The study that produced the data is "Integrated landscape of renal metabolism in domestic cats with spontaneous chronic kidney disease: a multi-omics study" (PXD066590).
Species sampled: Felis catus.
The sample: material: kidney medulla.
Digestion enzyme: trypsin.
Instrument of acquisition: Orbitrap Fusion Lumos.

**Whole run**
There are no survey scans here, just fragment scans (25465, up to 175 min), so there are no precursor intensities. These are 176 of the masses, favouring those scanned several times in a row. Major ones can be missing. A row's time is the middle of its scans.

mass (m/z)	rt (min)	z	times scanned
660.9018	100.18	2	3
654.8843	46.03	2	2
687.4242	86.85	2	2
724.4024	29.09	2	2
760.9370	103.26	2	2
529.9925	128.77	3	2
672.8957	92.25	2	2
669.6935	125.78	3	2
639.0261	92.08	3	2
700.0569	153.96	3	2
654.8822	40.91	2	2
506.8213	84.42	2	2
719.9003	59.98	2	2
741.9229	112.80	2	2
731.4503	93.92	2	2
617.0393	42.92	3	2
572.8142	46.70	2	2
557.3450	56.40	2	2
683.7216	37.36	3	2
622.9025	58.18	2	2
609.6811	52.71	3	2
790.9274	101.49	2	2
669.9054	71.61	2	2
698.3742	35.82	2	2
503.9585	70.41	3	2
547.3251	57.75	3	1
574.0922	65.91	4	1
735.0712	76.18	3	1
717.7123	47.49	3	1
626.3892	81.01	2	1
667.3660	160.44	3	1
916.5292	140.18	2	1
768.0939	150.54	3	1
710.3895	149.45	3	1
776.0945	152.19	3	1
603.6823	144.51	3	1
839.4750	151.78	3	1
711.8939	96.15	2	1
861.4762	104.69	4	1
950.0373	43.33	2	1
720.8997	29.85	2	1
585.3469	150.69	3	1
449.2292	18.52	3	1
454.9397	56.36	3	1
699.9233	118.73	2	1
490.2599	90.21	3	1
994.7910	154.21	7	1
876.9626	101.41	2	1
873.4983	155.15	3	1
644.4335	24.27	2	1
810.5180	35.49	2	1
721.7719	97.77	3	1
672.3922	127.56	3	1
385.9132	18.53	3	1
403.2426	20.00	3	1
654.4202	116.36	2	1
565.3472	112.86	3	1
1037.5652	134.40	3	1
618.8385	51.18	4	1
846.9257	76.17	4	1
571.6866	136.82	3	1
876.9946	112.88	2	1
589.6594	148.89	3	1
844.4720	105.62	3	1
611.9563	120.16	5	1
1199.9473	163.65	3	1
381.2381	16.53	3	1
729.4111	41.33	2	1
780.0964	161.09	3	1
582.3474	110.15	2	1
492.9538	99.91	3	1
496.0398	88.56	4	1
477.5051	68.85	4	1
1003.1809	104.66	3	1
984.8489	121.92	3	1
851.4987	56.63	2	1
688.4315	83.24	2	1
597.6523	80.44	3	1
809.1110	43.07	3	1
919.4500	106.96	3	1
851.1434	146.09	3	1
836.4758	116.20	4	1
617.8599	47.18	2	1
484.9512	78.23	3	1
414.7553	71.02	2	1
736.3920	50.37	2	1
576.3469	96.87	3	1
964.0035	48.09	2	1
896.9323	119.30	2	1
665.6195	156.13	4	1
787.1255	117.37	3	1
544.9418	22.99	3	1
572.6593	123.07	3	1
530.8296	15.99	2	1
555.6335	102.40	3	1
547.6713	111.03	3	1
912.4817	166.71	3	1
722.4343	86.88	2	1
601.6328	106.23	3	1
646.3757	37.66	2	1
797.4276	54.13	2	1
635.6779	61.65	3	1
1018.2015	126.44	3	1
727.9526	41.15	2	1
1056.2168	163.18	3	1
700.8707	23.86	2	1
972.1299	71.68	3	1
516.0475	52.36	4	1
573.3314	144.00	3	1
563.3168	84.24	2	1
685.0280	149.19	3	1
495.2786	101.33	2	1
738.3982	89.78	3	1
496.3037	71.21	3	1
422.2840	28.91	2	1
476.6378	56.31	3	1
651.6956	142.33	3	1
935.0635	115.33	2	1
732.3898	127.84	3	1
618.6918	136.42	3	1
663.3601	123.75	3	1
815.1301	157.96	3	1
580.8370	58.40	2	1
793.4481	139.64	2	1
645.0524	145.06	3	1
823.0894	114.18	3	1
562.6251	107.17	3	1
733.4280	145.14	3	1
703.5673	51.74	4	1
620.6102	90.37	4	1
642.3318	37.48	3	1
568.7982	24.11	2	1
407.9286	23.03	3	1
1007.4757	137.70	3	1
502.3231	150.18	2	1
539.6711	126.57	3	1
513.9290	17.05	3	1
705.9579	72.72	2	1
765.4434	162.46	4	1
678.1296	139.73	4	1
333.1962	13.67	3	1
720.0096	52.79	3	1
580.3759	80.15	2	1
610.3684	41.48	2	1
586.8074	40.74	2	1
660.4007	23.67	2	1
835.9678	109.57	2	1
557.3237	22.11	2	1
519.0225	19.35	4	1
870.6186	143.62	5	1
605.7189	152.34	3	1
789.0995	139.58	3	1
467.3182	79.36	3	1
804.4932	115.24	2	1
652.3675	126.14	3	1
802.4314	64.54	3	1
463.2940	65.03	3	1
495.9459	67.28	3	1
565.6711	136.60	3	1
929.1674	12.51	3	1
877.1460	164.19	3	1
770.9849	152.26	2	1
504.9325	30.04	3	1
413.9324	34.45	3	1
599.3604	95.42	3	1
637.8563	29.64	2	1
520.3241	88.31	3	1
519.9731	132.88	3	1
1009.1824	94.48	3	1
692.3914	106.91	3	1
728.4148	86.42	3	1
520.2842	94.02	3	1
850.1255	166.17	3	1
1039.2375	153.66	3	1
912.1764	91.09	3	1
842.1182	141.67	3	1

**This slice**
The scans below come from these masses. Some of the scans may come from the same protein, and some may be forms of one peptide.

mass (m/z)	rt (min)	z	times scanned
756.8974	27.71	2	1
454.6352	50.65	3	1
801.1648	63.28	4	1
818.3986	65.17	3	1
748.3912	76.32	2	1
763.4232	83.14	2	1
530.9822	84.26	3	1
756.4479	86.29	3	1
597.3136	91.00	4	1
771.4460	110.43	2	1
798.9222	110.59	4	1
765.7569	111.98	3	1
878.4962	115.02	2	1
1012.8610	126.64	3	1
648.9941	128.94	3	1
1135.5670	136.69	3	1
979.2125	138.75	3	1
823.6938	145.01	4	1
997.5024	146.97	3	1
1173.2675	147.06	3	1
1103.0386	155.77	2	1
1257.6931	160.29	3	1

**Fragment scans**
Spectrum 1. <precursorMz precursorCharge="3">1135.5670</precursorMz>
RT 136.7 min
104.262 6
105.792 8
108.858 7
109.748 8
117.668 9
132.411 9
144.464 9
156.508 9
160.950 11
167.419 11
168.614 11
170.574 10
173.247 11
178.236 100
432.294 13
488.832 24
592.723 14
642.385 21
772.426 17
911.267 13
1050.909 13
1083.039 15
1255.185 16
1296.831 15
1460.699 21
What it could be:
#1 [TMT6plex]-K[TMT6plex]YLLFC[Carbamidomethyl]MENSAEPEQSLAC[Carbamidomethyl]QC[Carbamidomethyl]LVR, 0.60
Peaks accounted for:
432.294  b3²⁺
488.832  b4²⁺
642.385  b6²⁺
772.426  b8²⁺
1460.699  y12

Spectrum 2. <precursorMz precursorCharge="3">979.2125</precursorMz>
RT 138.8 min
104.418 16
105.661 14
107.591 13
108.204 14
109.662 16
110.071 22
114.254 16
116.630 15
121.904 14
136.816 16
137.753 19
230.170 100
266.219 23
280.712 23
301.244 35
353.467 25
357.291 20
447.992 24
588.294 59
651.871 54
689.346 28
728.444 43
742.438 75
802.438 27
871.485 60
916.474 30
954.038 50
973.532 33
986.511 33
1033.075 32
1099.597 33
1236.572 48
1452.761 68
What it could be:
#1 [TMT6plex]-VMDNLNLPK[TMT6plex]PQQIDIAVPANMR, 0.90
Peaks accounted for:
230.170  cleaved tag
301.244  a1
588.294  y5
689.346  b4
742.438  b9²⁺
802.438  b5
871.485  y8
916.474  b6
954.038  y15²⁺
973.532  p-NH3³⁺
986.511  y9
1033.075  b14²⁺
1099.597  y10
1452.761  y13

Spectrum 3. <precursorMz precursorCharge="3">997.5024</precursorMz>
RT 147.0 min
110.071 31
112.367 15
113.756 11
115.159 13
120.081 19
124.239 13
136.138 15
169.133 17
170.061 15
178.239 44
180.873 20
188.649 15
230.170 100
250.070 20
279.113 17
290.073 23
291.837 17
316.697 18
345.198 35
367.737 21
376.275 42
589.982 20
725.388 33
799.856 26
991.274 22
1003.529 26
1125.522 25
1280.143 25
What it could be:
#1 [TMT6plex]-DSPVLFDFFEDTQPYRDQANK[TMT6plex], 0.90
Peaks accounted for:
120.081  immonium F
230.170  cleaved tag
345.198  b1
376.275  y1
725.388  y10²⁺
1003.529  b7
1125.522  y16²⁺
1280.143  y19²⁺

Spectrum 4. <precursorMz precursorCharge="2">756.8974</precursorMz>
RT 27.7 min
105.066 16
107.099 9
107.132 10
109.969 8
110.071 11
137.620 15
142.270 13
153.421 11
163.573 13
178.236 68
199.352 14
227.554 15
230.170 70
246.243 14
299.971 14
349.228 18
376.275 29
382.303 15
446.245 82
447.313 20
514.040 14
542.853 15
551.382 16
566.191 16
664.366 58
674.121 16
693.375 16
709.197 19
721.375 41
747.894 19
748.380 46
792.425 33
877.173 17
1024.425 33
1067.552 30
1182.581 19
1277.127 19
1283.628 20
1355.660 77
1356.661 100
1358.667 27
What it could be:
#1 [TMT6plex]-TDFQQGC[Carbamidomethyl]AK[TMT6plex], 0.99
Peaks accounted for:
230.170  cleaved tag
376.275  y1
446.245  b2
447.313  y2
664.366  y4
693.375  a4
721.375  b4
747.894  p-H2O²⁺
748.380  p-NH3²⁺
792.425  y5
1067.552  y7
1182.581  y8

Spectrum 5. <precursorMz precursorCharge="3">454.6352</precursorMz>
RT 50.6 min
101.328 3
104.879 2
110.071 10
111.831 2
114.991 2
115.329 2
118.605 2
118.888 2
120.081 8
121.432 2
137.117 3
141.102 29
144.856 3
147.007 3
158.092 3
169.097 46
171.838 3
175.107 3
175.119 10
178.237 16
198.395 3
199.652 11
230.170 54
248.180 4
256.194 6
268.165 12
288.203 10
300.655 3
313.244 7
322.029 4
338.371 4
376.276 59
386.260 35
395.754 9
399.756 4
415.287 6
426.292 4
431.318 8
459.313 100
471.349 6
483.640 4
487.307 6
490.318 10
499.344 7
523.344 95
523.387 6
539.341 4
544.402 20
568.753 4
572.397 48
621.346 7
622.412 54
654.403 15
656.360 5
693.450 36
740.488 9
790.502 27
What it could be:
#1 TK[TMT6plex]IPAVFK[TMT6plex], 0.99
Peaks accounted for:
120.081  immonium F
141.102  int. PA-CO
169.097  int. PA
230.170  cleaved tag
268.165  int. PAV
376.276  y1
395.754  y5²⁺
431.318  a2
459.313  b2
471.349  int. K[TMT6plex]I
523.344  y2
544.402  a3
572.397  b3
622.412  y3
693.450  y4
740.488  b5
790.502  y5

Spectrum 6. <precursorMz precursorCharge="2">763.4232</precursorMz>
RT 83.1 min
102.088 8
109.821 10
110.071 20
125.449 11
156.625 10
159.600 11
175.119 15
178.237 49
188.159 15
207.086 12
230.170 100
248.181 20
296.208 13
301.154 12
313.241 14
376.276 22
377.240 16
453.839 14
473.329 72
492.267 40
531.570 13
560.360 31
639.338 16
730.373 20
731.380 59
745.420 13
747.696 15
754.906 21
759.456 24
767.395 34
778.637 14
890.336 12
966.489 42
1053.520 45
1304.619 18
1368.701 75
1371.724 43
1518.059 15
What it could be:
#1 [TMT6plex]-FDFQAQSPK[TMT6plex], 0.99
Peaks accounted for:
230.170  cleaved tag
376.276  y1
377.240  b1
473.329  y2
492.267  b2
560.360  y3
639.338  b3
754.906  p-NH3²⁺
759.456  y5
767.395  b4
966.489  b6
1053.520  b7

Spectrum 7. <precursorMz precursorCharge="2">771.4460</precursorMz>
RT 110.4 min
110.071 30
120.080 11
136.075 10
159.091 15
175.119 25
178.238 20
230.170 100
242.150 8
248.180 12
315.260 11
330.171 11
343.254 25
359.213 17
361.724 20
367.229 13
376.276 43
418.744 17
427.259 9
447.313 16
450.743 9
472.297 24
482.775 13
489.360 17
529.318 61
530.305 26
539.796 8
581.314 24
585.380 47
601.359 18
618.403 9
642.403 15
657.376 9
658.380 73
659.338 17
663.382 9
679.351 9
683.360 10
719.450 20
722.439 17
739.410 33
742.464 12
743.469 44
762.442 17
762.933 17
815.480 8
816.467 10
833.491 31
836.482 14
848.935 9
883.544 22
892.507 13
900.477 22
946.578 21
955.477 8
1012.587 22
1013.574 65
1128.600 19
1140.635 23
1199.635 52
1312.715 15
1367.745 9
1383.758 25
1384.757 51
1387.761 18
What it could be:
#1 [TMT6plex]-LADIQIEQLNR, 0.99
Peaks accounted for:
175.119  y1
230.170  cleaved tag
315.260  a1
343.254  b1
450.743  y7²⁺
529.318  b3
530.305  y4
642.403  b4
659.338  y5
762.442  p-H2O²⁺
762.933  p-NH3²⁺
883.544  b6
1012.587  b7
1013.574  y8
1128.600  y9
1140.635  b8
1199.635  y10

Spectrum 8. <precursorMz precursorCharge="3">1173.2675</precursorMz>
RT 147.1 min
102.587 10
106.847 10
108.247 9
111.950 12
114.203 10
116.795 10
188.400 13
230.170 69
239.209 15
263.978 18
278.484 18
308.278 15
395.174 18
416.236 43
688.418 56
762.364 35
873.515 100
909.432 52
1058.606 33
What it could be:
#1 [TMT6plex]-ADMNTFPNFNFEDPK[TMT6plex]FEVIDK[TMT6plex]PQS, 0.60
Peaks accounted for:
230.170  cleaved tag
416.236  b2
688.418  y4
762.364  b5
873.515  y11²⁺
909.432  b6

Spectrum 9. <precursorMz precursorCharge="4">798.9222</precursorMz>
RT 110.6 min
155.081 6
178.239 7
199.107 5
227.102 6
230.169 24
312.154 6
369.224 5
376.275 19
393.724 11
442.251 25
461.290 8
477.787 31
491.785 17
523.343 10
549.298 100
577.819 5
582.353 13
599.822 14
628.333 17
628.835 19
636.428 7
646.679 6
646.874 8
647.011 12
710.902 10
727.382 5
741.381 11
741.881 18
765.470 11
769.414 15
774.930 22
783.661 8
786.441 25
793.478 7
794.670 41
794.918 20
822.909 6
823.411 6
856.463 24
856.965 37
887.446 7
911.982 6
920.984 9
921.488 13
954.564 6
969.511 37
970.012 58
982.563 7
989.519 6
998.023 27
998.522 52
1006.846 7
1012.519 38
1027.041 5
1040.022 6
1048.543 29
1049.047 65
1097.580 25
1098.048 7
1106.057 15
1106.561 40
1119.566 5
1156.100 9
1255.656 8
What it could be:
#1 [TMT6plex]-RQASGGPVDTGPEYQQELERELFK[TMT6plex], 0.99
Peaks accounted for:
155.081  int. GP
199.107  int. PE-CO
227.102  int. PE
230.169  cleaved tag
312.154  int. PVD
376.275  y1
393.724  b6²⁺
442.251  b7²⁺
461.290  y5²⁺
491.785  b8²⁺
523.343  y2
549.298  b9²⁺
582.353  y7²⁺
599.822  b10²⁺
628.333  b11²⁺
628.835  b11²⁺ iso1
636.428  y3
646.679  y13³⁺
646.874  y8²⁺
647.011  y13³⁺ iso1
710.902  y9²⁺
741.381  b13²⁺
741.881  b13²⁺ iso1
765.470  y4
769.414  b6-NH3
774.930  y10²⁺
786.441  b6
794.670  p-NH3⁴⁺
794.918  p-NH3⁴⁺ iso1
822.909  b14²⁺
823.411  b14²⁺ iso1
856.463  y11²⁺
856.965  y11²⁺ iso1
911.982  y12-H2O²⁺
920.984  y12²⁺
921.488  y12²⁺ iso1
954.564  a8
969.511  y13²⁺
970.012  y13²⁺ iso1
982.563  b8
998.023  y14²⁺
998.522  y14²⁺ iso1
1048.543  y15²⁺
1049.047  y15²⁺ iso1
1097.580  b9
1106.057  y16²⁺
1255.656  b11

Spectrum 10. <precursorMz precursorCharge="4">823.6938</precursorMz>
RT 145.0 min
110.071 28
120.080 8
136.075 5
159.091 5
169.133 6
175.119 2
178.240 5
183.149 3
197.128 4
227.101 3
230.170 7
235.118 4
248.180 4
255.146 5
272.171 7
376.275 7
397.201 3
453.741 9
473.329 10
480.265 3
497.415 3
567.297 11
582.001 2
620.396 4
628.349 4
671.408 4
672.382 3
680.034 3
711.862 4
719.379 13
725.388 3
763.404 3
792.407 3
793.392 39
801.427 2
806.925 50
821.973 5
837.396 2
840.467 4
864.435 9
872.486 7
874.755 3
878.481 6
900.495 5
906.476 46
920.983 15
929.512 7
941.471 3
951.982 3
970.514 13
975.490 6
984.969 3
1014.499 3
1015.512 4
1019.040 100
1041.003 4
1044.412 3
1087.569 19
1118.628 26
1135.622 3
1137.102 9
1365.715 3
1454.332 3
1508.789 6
What it could be:
#1 [TMT6plex]-SYSPELIVHPVLDSPSAVRDVETWLPR, 0.99
Peaks accounted for:
110.071  immonium H
136.075  immonium Y
159.091  immonium W
169.133  int. PV-CO
175.119  y1
197.128  int. PV
227.101  int. PE
230.170  cleaved tag
235.118  int. HP
255.146  y2-NH3
272.171  y2
480.265  b2
567.297  b3
628.349  b9²⁺
672.382  y5
725.388  y19³⁺
763.404  y13²⁺
793.392  b5
801.427  y6
806.925  y14²⁺
840.467  b13²⁺
864.435  y15²⁺
878.481  a6
900.495  y7
906.476  b6
920.983  y16²⁺
970.514  y17²⁺
1015.512  y8
1019.040  y18²⁺
1087.569  y19²⁺
1118.628  b8
1137.102  y20²⁺
1508.789  y13-NH3

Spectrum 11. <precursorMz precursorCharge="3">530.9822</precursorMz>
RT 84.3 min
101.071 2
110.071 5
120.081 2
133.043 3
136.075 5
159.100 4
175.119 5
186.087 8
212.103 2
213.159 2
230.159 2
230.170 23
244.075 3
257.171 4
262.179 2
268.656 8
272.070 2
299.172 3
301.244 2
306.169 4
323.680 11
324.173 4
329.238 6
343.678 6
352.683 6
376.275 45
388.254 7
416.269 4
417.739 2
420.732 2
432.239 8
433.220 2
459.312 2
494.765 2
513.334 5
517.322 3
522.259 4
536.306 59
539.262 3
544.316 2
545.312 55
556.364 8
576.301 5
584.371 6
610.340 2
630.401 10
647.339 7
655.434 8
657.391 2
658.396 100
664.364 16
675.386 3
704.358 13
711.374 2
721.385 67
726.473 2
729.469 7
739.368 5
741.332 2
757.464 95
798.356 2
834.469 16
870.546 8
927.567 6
What it could be:
#1 [TMT6plex]-VSEIVIGQC[Carbamidomethyl]K[TMT6plex], 0.99
Peaks accounted for:
101.071  immonium Q
133.043  immonium C(cam)
186.087  int. GQ
213.159  int. IV
230.170  cleaved tag
268.656  y2²⁺
299.172  int. IGQ
301.244  a1
324.173  y3-NH3²⁺
329.238  b1
352.683  y4-NH3²⁺
376.275  y1
416.269  b2
417.739  y5²⁺
517.322  a3
536.306  y2
545.312  b3
630.401  a4
647.339  y3-NH3
658.396  b4
664.364  y3
704.358  y4-NH3
721.385  y4
729.469  a5
757.464  b5
834.469  y5
870.546  b6
927.567  b7

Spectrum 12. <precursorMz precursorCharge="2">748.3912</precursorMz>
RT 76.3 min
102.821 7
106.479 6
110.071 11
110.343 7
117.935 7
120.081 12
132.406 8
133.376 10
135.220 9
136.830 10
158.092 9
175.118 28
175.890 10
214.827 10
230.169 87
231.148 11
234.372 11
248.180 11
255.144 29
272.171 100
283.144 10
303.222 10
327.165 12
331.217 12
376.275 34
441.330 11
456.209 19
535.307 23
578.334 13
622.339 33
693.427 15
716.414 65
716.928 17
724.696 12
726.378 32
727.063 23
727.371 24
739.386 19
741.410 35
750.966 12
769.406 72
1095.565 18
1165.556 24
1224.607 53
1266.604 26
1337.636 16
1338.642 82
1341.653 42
What it could be:
#1 [TMT6plex]-TGFSFPTQEPR, 0.99
Peaks accounted for:
120.081  immonium F
158.092  y1-NH3
175.118  y1
230.169  cleaved tag
255.144  y2-NH3
272.171  y2
303.222  a1
327.165  int. PTQ
331.217  b1
456.209  int. PTQE
535.307  b3
622.339  b4
727.371  y6
739.386  p-H2O²⁺
741.410  a5
769.406  b5
1095.565  b8
1165.556  y10
1224.607  b9

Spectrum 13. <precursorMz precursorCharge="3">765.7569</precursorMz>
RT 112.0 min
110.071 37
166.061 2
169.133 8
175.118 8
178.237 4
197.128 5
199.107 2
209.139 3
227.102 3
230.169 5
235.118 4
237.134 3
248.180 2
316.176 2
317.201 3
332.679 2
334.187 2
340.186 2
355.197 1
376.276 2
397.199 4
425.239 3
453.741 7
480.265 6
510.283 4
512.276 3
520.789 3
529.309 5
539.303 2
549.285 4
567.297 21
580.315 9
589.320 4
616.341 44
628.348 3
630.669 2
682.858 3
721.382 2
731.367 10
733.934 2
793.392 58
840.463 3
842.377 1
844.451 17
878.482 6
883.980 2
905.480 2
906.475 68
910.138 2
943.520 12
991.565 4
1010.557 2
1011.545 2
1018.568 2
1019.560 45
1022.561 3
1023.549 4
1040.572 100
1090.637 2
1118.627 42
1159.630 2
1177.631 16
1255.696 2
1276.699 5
Relative to scan 10, the neutral mass is about 996.50 Da lighter. Recurring here: that scan's b2, b3, b5, b6, b8, b9²⁺, b13²⁺ and y1. Shifted by that mass, divided by the ion's charge: that scan's y18²⁺ to 520.789 (y10²⁺ here), y19²⁺ to 589.320 (y11²⁺ here).
What it could be:
#1 [TMT6plex]-SYSPELIVHPVLDSPSAVR, 0.99
Peaks accounted for:
110.071  immonium H
169.133  int. PV-CO
175.118  y1
197.128  int. PV
199.107  int. PE-CO
209.139  int. VH-CO
227.102  int. PE
230.169  cleaved tag
235.118  int. HP
237.134  int. VH
317.201  b1
334.187  int. VHP
340.186  int. PEL
355.197  int. PSAV
425.239  int. PVLD
480.265  b2
520.789  y10²⁺
529.309  y5
539.303  a3
549.285  b3-H2O
567.297  b3
580.315  y11-H2O²⁺
589.320  y11²⁺
616.341  y6
628.348  b9²⁺
731.367  y7
793.392  b5
840.463  b13²⁺
844.451  y8
878.482  a6
883.980  b14²⁺
906.475  b6
943.520  y9
991.565  a7
1011.545  b17²⁺
1019.560  b7
1022.561  y10-H2O
1023.549  y10-NH3
1040.572  y10
1090.637  a8
1118.627  b8
1159.630  y11-H2O
1177.631  y11
1255.696  b9
1276.699  y12

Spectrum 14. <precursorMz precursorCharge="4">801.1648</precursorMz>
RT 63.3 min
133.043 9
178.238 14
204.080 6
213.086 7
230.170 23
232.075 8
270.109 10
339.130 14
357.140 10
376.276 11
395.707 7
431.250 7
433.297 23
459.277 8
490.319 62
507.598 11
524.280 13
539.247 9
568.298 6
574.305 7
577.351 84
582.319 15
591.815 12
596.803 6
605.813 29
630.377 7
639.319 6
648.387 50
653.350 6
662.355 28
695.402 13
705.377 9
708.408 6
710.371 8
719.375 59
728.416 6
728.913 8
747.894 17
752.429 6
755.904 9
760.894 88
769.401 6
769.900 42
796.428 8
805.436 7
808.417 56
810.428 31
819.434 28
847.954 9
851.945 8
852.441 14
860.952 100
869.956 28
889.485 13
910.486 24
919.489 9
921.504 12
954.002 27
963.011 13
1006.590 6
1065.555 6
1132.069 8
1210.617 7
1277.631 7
What it could be:
#1 [TMT6plex]-TNHIGHTGYLNTVTVSPDGSLC[Carbamidomethyl]ASGGK[TMT6plex], 0.99
Peaks accounted for:
133.043  immonium C(cam)
204.080  int. C[Carbamidomethyl]A-CO
213.086  int. PD
230.170  cleaved tag
232.075  int. C[Carbamidomethyl]A
270.109  int. PDG
357.140  int. SPDG
376.276  y1
395.707  y6-H2O²⁺
433.297  y2
490.319  y3
524.280  b8²⁺
577.351  y4
582.319  b3
596.803  b9-H2O²⁺
605.813  b9²⁺
630.377  y5-H2O
639.319  y11²⁺
648.387  y5
653.350  b10-H2O²⁺
662.355  b10²⁺
695.402  b4
710.371  b11-H2O²⁺
719.375  b11²⁺
752.429  b5
760.894  b12-H2O²⁺
769.900  b12²⁺
808.417  y6
810.428  b13-H2O²⁺
819.434  b13²⁺
860.952  b14-H2O²⁺
869.956  b14²⁺
889.485  b6
910.486  b15-H2O²⁺
919.489  b15²⁺
921.504  y7
954.002  b16-H2O²⁺
963.011  b16²⁺
1065.555  y9
1132.069  b20-H2O²⁺
1210.617  b9
1277.631  y11

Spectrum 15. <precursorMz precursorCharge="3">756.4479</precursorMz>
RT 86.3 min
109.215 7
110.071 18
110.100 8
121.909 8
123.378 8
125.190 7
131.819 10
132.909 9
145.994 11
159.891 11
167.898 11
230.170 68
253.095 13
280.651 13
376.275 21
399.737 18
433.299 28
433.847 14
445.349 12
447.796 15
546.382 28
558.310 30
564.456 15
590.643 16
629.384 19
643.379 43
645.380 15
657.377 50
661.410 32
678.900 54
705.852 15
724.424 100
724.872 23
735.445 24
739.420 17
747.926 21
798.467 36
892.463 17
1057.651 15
What it could be:
#1 [TMT6plex]-K[TMT6plex]ELLDNNAIHDLGK[TMT6plex], 0.99
Peaks accounted for:
110.071  immonium H
230.170  cleaved tag
376.275  y1
399.737  y5²⁺
433.299  y2
546.382  y3
643.379  b7²⁺
661.410  y4
678.900  b8²⁺
735.445  b9²⁺
798.467  y5

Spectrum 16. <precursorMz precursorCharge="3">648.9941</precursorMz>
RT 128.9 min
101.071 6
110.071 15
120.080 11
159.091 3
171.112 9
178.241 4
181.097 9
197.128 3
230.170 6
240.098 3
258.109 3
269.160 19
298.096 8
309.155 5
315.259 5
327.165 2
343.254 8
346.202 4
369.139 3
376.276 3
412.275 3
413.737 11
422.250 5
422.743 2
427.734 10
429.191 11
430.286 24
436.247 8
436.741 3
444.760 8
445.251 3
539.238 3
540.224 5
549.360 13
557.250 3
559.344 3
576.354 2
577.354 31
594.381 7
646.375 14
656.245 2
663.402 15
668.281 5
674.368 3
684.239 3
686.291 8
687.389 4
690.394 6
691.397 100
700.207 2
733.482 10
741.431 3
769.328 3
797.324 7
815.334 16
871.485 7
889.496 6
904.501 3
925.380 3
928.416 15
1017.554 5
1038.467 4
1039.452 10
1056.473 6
What it could be:
#1 [TMT6plex]-LSFNPTQLEEQC[Carbamidomethyl]HI, 0.99
Peaks accounted for:
101.071  immonium Q
110.071  immonium H
120.080  immonium F
230.170  cleaved tag
240.098  int. EQ-H2O
258.109  int. EQ
269.160  y2
298.096  int. C[Carbamidomethyl]H
309.155  int. PTQ-H2O
315.259  a1
327.165  int. PTQ
343.254  b1
412.275  b2-H2O
429.191  y3
430.286  b2
539.238  y4-H2O
540.224  y4-NH3
549.360  a3
557.250  y4
559.344  b3-H2O
577.354  b3
663.402  a4
668.281  y5-H2O
674.368  b4-NH3
686.291  y5
691.397  b4
797.324  y6-H2O
815.334  y6
871.485  b6-H2O
889.496  b6
928.416  y7
1017.554  b7
1038.467  y8-H2O
1039.452  y8-NH3
1056.473  y8

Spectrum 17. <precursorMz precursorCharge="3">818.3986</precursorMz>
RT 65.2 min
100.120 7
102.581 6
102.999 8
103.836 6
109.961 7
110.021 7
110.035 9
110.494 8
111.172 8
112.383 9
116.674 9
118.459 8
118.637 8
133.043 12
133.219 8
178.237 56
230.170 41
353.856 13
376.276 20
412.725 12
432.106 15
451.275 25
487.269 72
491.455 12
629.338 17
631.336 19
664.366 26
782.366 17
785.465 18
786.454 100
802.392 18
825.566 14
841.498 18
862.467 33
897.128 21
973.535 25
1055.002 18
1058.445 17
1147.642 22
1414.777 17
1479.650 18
What it could be:
#1 [TMT6plex]-DFRPIDPEC[Carbamidomethyl]AC[Carbamidomethyl]PTC[Carbamidomethyl]QK[TMT6plex] isolated at M+1, 0.60
Peaks accounted for:
133.043  immonium C(cam)
230.170  cleaved tag
376.276  y1
487.269  b6²⁺
631.336  b3-NH3
664.366  y3
862.467  y5
973.535  b6
1479.650  y10

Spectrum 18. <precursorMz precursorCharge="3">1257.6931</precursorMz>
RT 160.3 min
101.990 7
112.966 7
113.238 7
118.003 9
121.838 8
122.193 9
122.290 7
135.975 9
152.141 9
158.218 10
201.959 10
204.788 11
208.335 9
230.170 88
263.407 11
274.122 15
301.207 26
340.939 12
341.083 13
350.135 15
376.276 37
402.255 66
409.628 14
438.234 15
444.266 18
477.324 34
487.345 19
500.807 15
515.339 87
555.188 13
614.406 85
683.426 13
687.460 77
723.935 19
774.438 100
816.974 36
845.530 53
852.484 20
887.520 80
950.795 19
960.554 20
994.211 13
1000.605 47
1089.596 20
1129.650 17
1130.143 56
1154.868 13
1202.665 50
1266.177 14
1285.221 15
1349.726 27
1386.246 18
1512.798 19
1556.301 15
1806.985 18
What it could be:
#1 [TMT6plex]-ATLVC[Carbamidomethyl]LISDFYPSGLTVAWK[TMT6plex]EDGTPITK[TMT6plex] isolated at M+1, 0.99
Peaks accounted for:
230.170  cleaved tag
274.122  int. C[Carbamidomethyl]L
301.207  b1
350.135  int. SDF
376.276  y1
402.255  b2
477.324  y2
487.345  a3
515.339  b3
614.406  b4
687.460  y4
723.935  y9²⁺
774.438  b5
816.974  y10²⁺
845.530  y6
852.484  y11²⁺
887.520  b6
960.554  y7
1000.605  b7
1089.596  y8
1129.650  y17²⁺
1130.143  y17²⁺ iso1
1202.665  b9
1349.726  b10
1512.798  b11

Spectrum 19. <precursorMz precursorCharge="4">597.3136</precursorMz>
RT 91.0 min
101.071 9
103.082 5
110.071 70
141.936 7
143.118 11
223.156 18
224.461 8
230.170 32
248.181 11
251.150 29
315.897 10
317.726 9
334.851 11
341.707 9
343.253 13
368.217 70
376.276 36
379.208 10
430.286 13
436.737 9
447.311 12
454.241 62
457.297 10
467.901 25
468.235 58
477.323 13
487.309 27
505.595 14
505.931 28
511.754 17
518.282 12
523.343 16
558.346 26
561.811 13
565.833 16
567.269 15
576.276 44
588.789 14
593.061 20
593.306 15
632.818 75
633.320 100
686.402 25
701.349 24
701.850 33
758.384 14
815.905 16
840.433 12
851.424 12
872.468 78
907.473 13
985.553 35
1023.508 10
What it could be:
#1 [TMT6plex]-LSGAQADLHIEDGDSIRFGR, 0.99
Peaks accounted for:
101.071  immonium Q
110.071  immonium H
223.156  int. LH-CO
230.170  cleaved tag
251.150  int. LH
343.253  b1
368.217  y6²⁺
379.208  y3
430.286  b2
454.241  y8²⁺
467.901  y12³⁺
487.309  b3
505.595  y13³⁺
511.754  y9²⁺
518.282  y4-NH3
558.346  b4
561.811  b9²⁺
567.269  y10-H2O²⁺
576.276  y10²⁺
593.061  p-NH3⁴⁺
593.306  p-NH3⁴⁺ iso1
632.818  y11²⁺
633.320  y11²⁺ iso1
686.402  b5
701.349  y12²⁺
701.850  y12²⁺ iso1
872.468  b7
907.473  y8
985.553  b8

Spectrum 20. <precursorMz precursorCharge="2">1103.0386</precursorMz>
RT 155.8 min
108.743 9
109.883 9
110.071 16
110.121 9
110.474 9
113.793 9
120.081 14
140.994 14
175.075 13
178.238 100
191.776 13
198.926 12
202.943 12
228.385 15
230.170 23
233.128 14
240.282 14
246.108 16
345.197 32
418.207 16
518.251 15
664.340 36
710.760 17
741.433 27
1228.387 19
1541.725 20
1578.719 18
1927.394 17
What it could be:
#1 [TMT6plex]-DSPVLFDFFEDTQPYR, 0.60
Peaks accounted for:
120.081  immonium F
230.170  cleaved tag
345.197  b1
418.207  y3-NH3
664.340  y5
741.433  b5
1541.725  b11

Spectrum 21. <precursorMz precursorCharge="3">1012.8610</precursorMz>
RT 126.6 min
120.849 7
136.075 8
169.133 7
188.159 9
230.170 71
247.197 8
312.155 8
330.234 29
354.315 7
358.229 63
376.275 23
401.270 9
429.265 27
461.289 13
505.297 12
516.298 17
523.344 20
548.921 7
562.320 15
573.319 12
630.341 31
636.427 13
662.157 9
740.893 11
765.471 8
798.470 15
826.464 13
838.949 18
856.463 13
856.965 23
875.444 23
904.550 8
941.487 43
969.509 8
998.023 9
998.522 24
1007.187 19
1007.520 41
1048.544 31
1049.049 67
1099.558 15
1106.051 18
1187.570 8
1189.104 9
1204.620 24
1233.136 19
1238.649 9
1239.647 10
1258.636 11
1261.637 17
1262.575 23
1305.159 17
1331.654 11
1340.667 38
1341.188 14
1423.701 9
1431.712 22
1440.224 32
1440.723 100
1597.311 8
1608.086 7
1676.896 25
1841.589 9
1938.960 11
Compared with scan 9, this peptide measures about 156.10 Da lighter. The peaks in common include that scan's y3, y4, y5²⁺, y11²⁺, y13²⁺, y14²⁺, y15²⁺ and y16²⁺. Moved by the same mass: scan 9's b6 to 630.341 (b5 here), b8 to 826.464 (b7 here), b9 to 941.487 (b8 here), b11 to 1099.558 (b10 here).
What it could be:
#1 [TMT6plex]-QASGGPVDTGPEYQQELERELFK[TMT6plex], 0.99
Peaks accounted for:
136.075  immonium Y
230.170  cleaved tag
312.155  int. PVD
330.234  a1
358.229  b1
376.275  y1
401.270  a2
429.265  b2
461.289  y5²⁺
516.298  b3
523.344  y2
573.319  b4
630.341  b5
636.427  y3
765.471  y4
798.470  a7
826.464  b7
856.463  y11²⁺
856.965  y11²⁺ iso1
904.550  y5-NH3
941.487  b8
969.509  y13²⁺
998.023  y14²⁺
1007.187  p-NH3³⁺
1007.520  p-NH3³⁺ iso1
1048.544  y15²⁺
1049.049  y15²⁺ iso1
1099.558  b10
1106.051  y16²⁺
1331.654  y22-NH3²⁺

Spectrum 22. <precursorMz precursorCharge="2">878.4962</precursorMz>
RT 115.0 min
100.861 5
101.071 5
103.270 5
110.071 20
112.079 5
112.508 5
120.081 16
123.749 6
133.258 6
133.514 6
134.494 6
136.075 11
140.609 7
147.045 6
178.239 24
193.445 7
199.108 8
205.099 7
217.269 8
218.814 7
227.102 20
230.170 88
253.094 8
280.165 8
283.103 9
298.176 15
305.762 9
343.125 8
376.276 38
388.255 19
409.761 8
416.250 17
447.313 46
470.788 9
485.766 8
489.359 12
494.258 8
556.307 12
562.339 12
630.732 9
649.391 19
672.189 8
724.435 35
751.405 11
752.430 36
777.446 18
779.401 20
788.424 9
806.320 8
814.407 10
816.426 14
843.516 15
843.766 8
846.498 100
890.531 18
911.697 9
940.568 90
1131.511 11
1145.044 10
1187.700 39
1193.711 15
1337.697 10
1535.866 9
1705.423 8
What it could be:
#1 [TMT6plex]-WM[Oxidation]GPVPPAIN[Deamidated]AK[TMT6plex], 0.99
Peaks accounted for:
230.170  cleaved tag
376.276  y1
388.255  a1
416.250  b1
447.313  y2
470.788  y7²⁺
494.258  int. PPAIN[Deamidated]
556.307  b3-CH4SO
562.339  y3
752.430  b5-CH4SO
816.426  b5
843.516  y6
846.498  p-CH4SO²⁺
940.568  y7
1193.711  y10

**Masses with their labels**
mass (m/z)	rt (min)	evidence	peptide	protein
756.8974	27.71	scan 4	[TMT6plex]-TDFQQGC[Carbamidomethyl]AK[TMT6plex]	ETHE1
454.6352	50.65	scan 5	TK[TMT6plex]IPAVFK[TMT6plex]	LGB of Bos taurus, a contaminant
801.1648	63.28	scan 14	[TMT6plex]-TNHIGHTGYLNTVTVSPDGSLC[Carbamidomethyl]ASGGK[TMT6plex]	RACK1
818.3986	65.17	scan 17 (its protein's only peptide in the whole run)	[TMT6plex]-DFRPIDPEC[Carbamidomethyl]AC[Carbamidomethyl]PTC[Carbamidomethyl]QK[TMT6plex] isolated at M+1 (uncertain)	QTRT1, if the peptide is right (rests on one peptide)
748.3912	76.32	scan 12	[TMT6plex]-TGFSFPTQEPR	SORBS3
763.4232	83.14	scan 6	[TMT6plex]-FDFQAQSPK[TMT6plex]	SORBS3
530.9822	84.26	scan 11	[TMT6plex]-VSEIVIGQC[Carbamidomethyl]K[TMT6plex]	HRG
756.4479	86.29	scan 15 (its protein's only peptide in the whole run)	[TMT6plex]-K[TMT6plex]ELLDNNAIHDLGK[TMT6plex]	HTATIP2 (rests on one peptide)
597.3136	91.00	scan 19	[TMT6plex]-LSGAQADLHIEDGDSIRFGR	ETHE1
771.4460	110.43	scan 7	[TMT6plex]-LADIQIEQLNR	PFDN1
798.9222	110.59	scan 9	[TMT6plex]-RQASGGPVDTGPEYQQELERELFK[TMT6plex]	ATP5PF
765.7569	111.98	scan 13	[TMT6plex]-SYSPELIVHPVLDSPSAVR	CARKD
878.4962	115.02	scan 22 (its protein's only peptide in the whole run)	[TMT6plex]-WM[Oxidation]GPVPPAIN[Deamidated]AK[TMT6plex]	GSTK1 (rests on one peptide)
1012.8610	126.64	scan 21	[TMT6plex]-QASGGPVDTGPEYQQELERELFK[TMT6plex]	ATP5PF
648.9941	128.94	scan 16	[TMT6plex]-LSFNPTQLEEQC[Carbamidomethyl]HI	LGB of Bos taurus, a contaminant
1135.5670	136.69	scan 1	[TMT6plex]-K[TMT6plex]YLLFC[Carbamidomethyl]MENSAEPEQSLAC[Carbamidomethyl]QC[Carbamidomethyl]LVR (uncertain)	LGB of Bos taurus, a contaminant, if the peptide is right
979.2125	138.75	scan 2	[TMT6plex]-VMDNLNLPK[TMT6plex]PQQIDIAVPANMR	ETHE1
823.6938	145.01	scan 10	[TMT6plex]-SYSPELIVHPVLDSPSAVRDVETWLPR	CARKD
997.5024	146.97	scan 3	[TMT6plex]-DSPVLFDFFEDTQPYRDQANK[TMT6plex]	HRG
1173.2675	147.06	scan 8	[TMT6plex]-ADMNTFPNFNFEDPK[TMT6plex]FEVIDK[TMT6plex]PQS (uncertain)	ATP5PF, if the peptide is right
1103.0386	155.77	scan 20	[TMT6plex]-DSPVLFDFFEDTQPYR (uncertain)	HRG, if the peptide is right
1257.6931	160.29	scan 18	[TMT6plex]-ATLVC[Carbamidomethyl]LISDFYPSGLTVAWK[TMT6plex]EDGTPITK[TMT6plex] isolated at M+1	Ig lambda variable (A0A291NHA2)

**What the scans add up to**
- Scans 2, 4 and 19: 3 peptides of Metallo-beta-lactamase domain-containing protein (ETHE1, A0ABI7Z1N7). These scans cover residues 105-124, 164-172 and 225-246 of its 254 residues.
- Scans 3 and 11: 2 peptides of Histidine-rich glycoprotein (HRG, A0ABI7ZG80). These scans cover residues 114-123 and 156-176 of its 571 residues. Scan 20 may belong here too.
- Scans 5 and 16: 2 peptides of Beta-lactoglobulin (LGB, P02754, Bos taurus), a common contaminant. These scans cover residues 92-99 and 165-178 of its 178 residues. Scan 1 may belong here too.
- Scans 6 and 12: 2 peptides of Sorbin and SH3 domain containing 3 (SORBS3, A0ABI8A3M1). These scans cover residues 499-507 and 675-685 of its 778 residues.
- Scans 9 and 21: 2 peptides of ATP synthase peripheral stalk subunit F6, mitochondrial (ATP5PF, A0ABI7YEX0). These scans cover residues 67-90 of its 121 residues. Scan 8 may belong here too.
- Scans 10 and 13: 2 peptides of ATP-dependent (S)-NAD(P)H-hydrate dehydratase (CARKD, A0ABI7WHA6). These scans cover residues 89-115 of its 318 residues.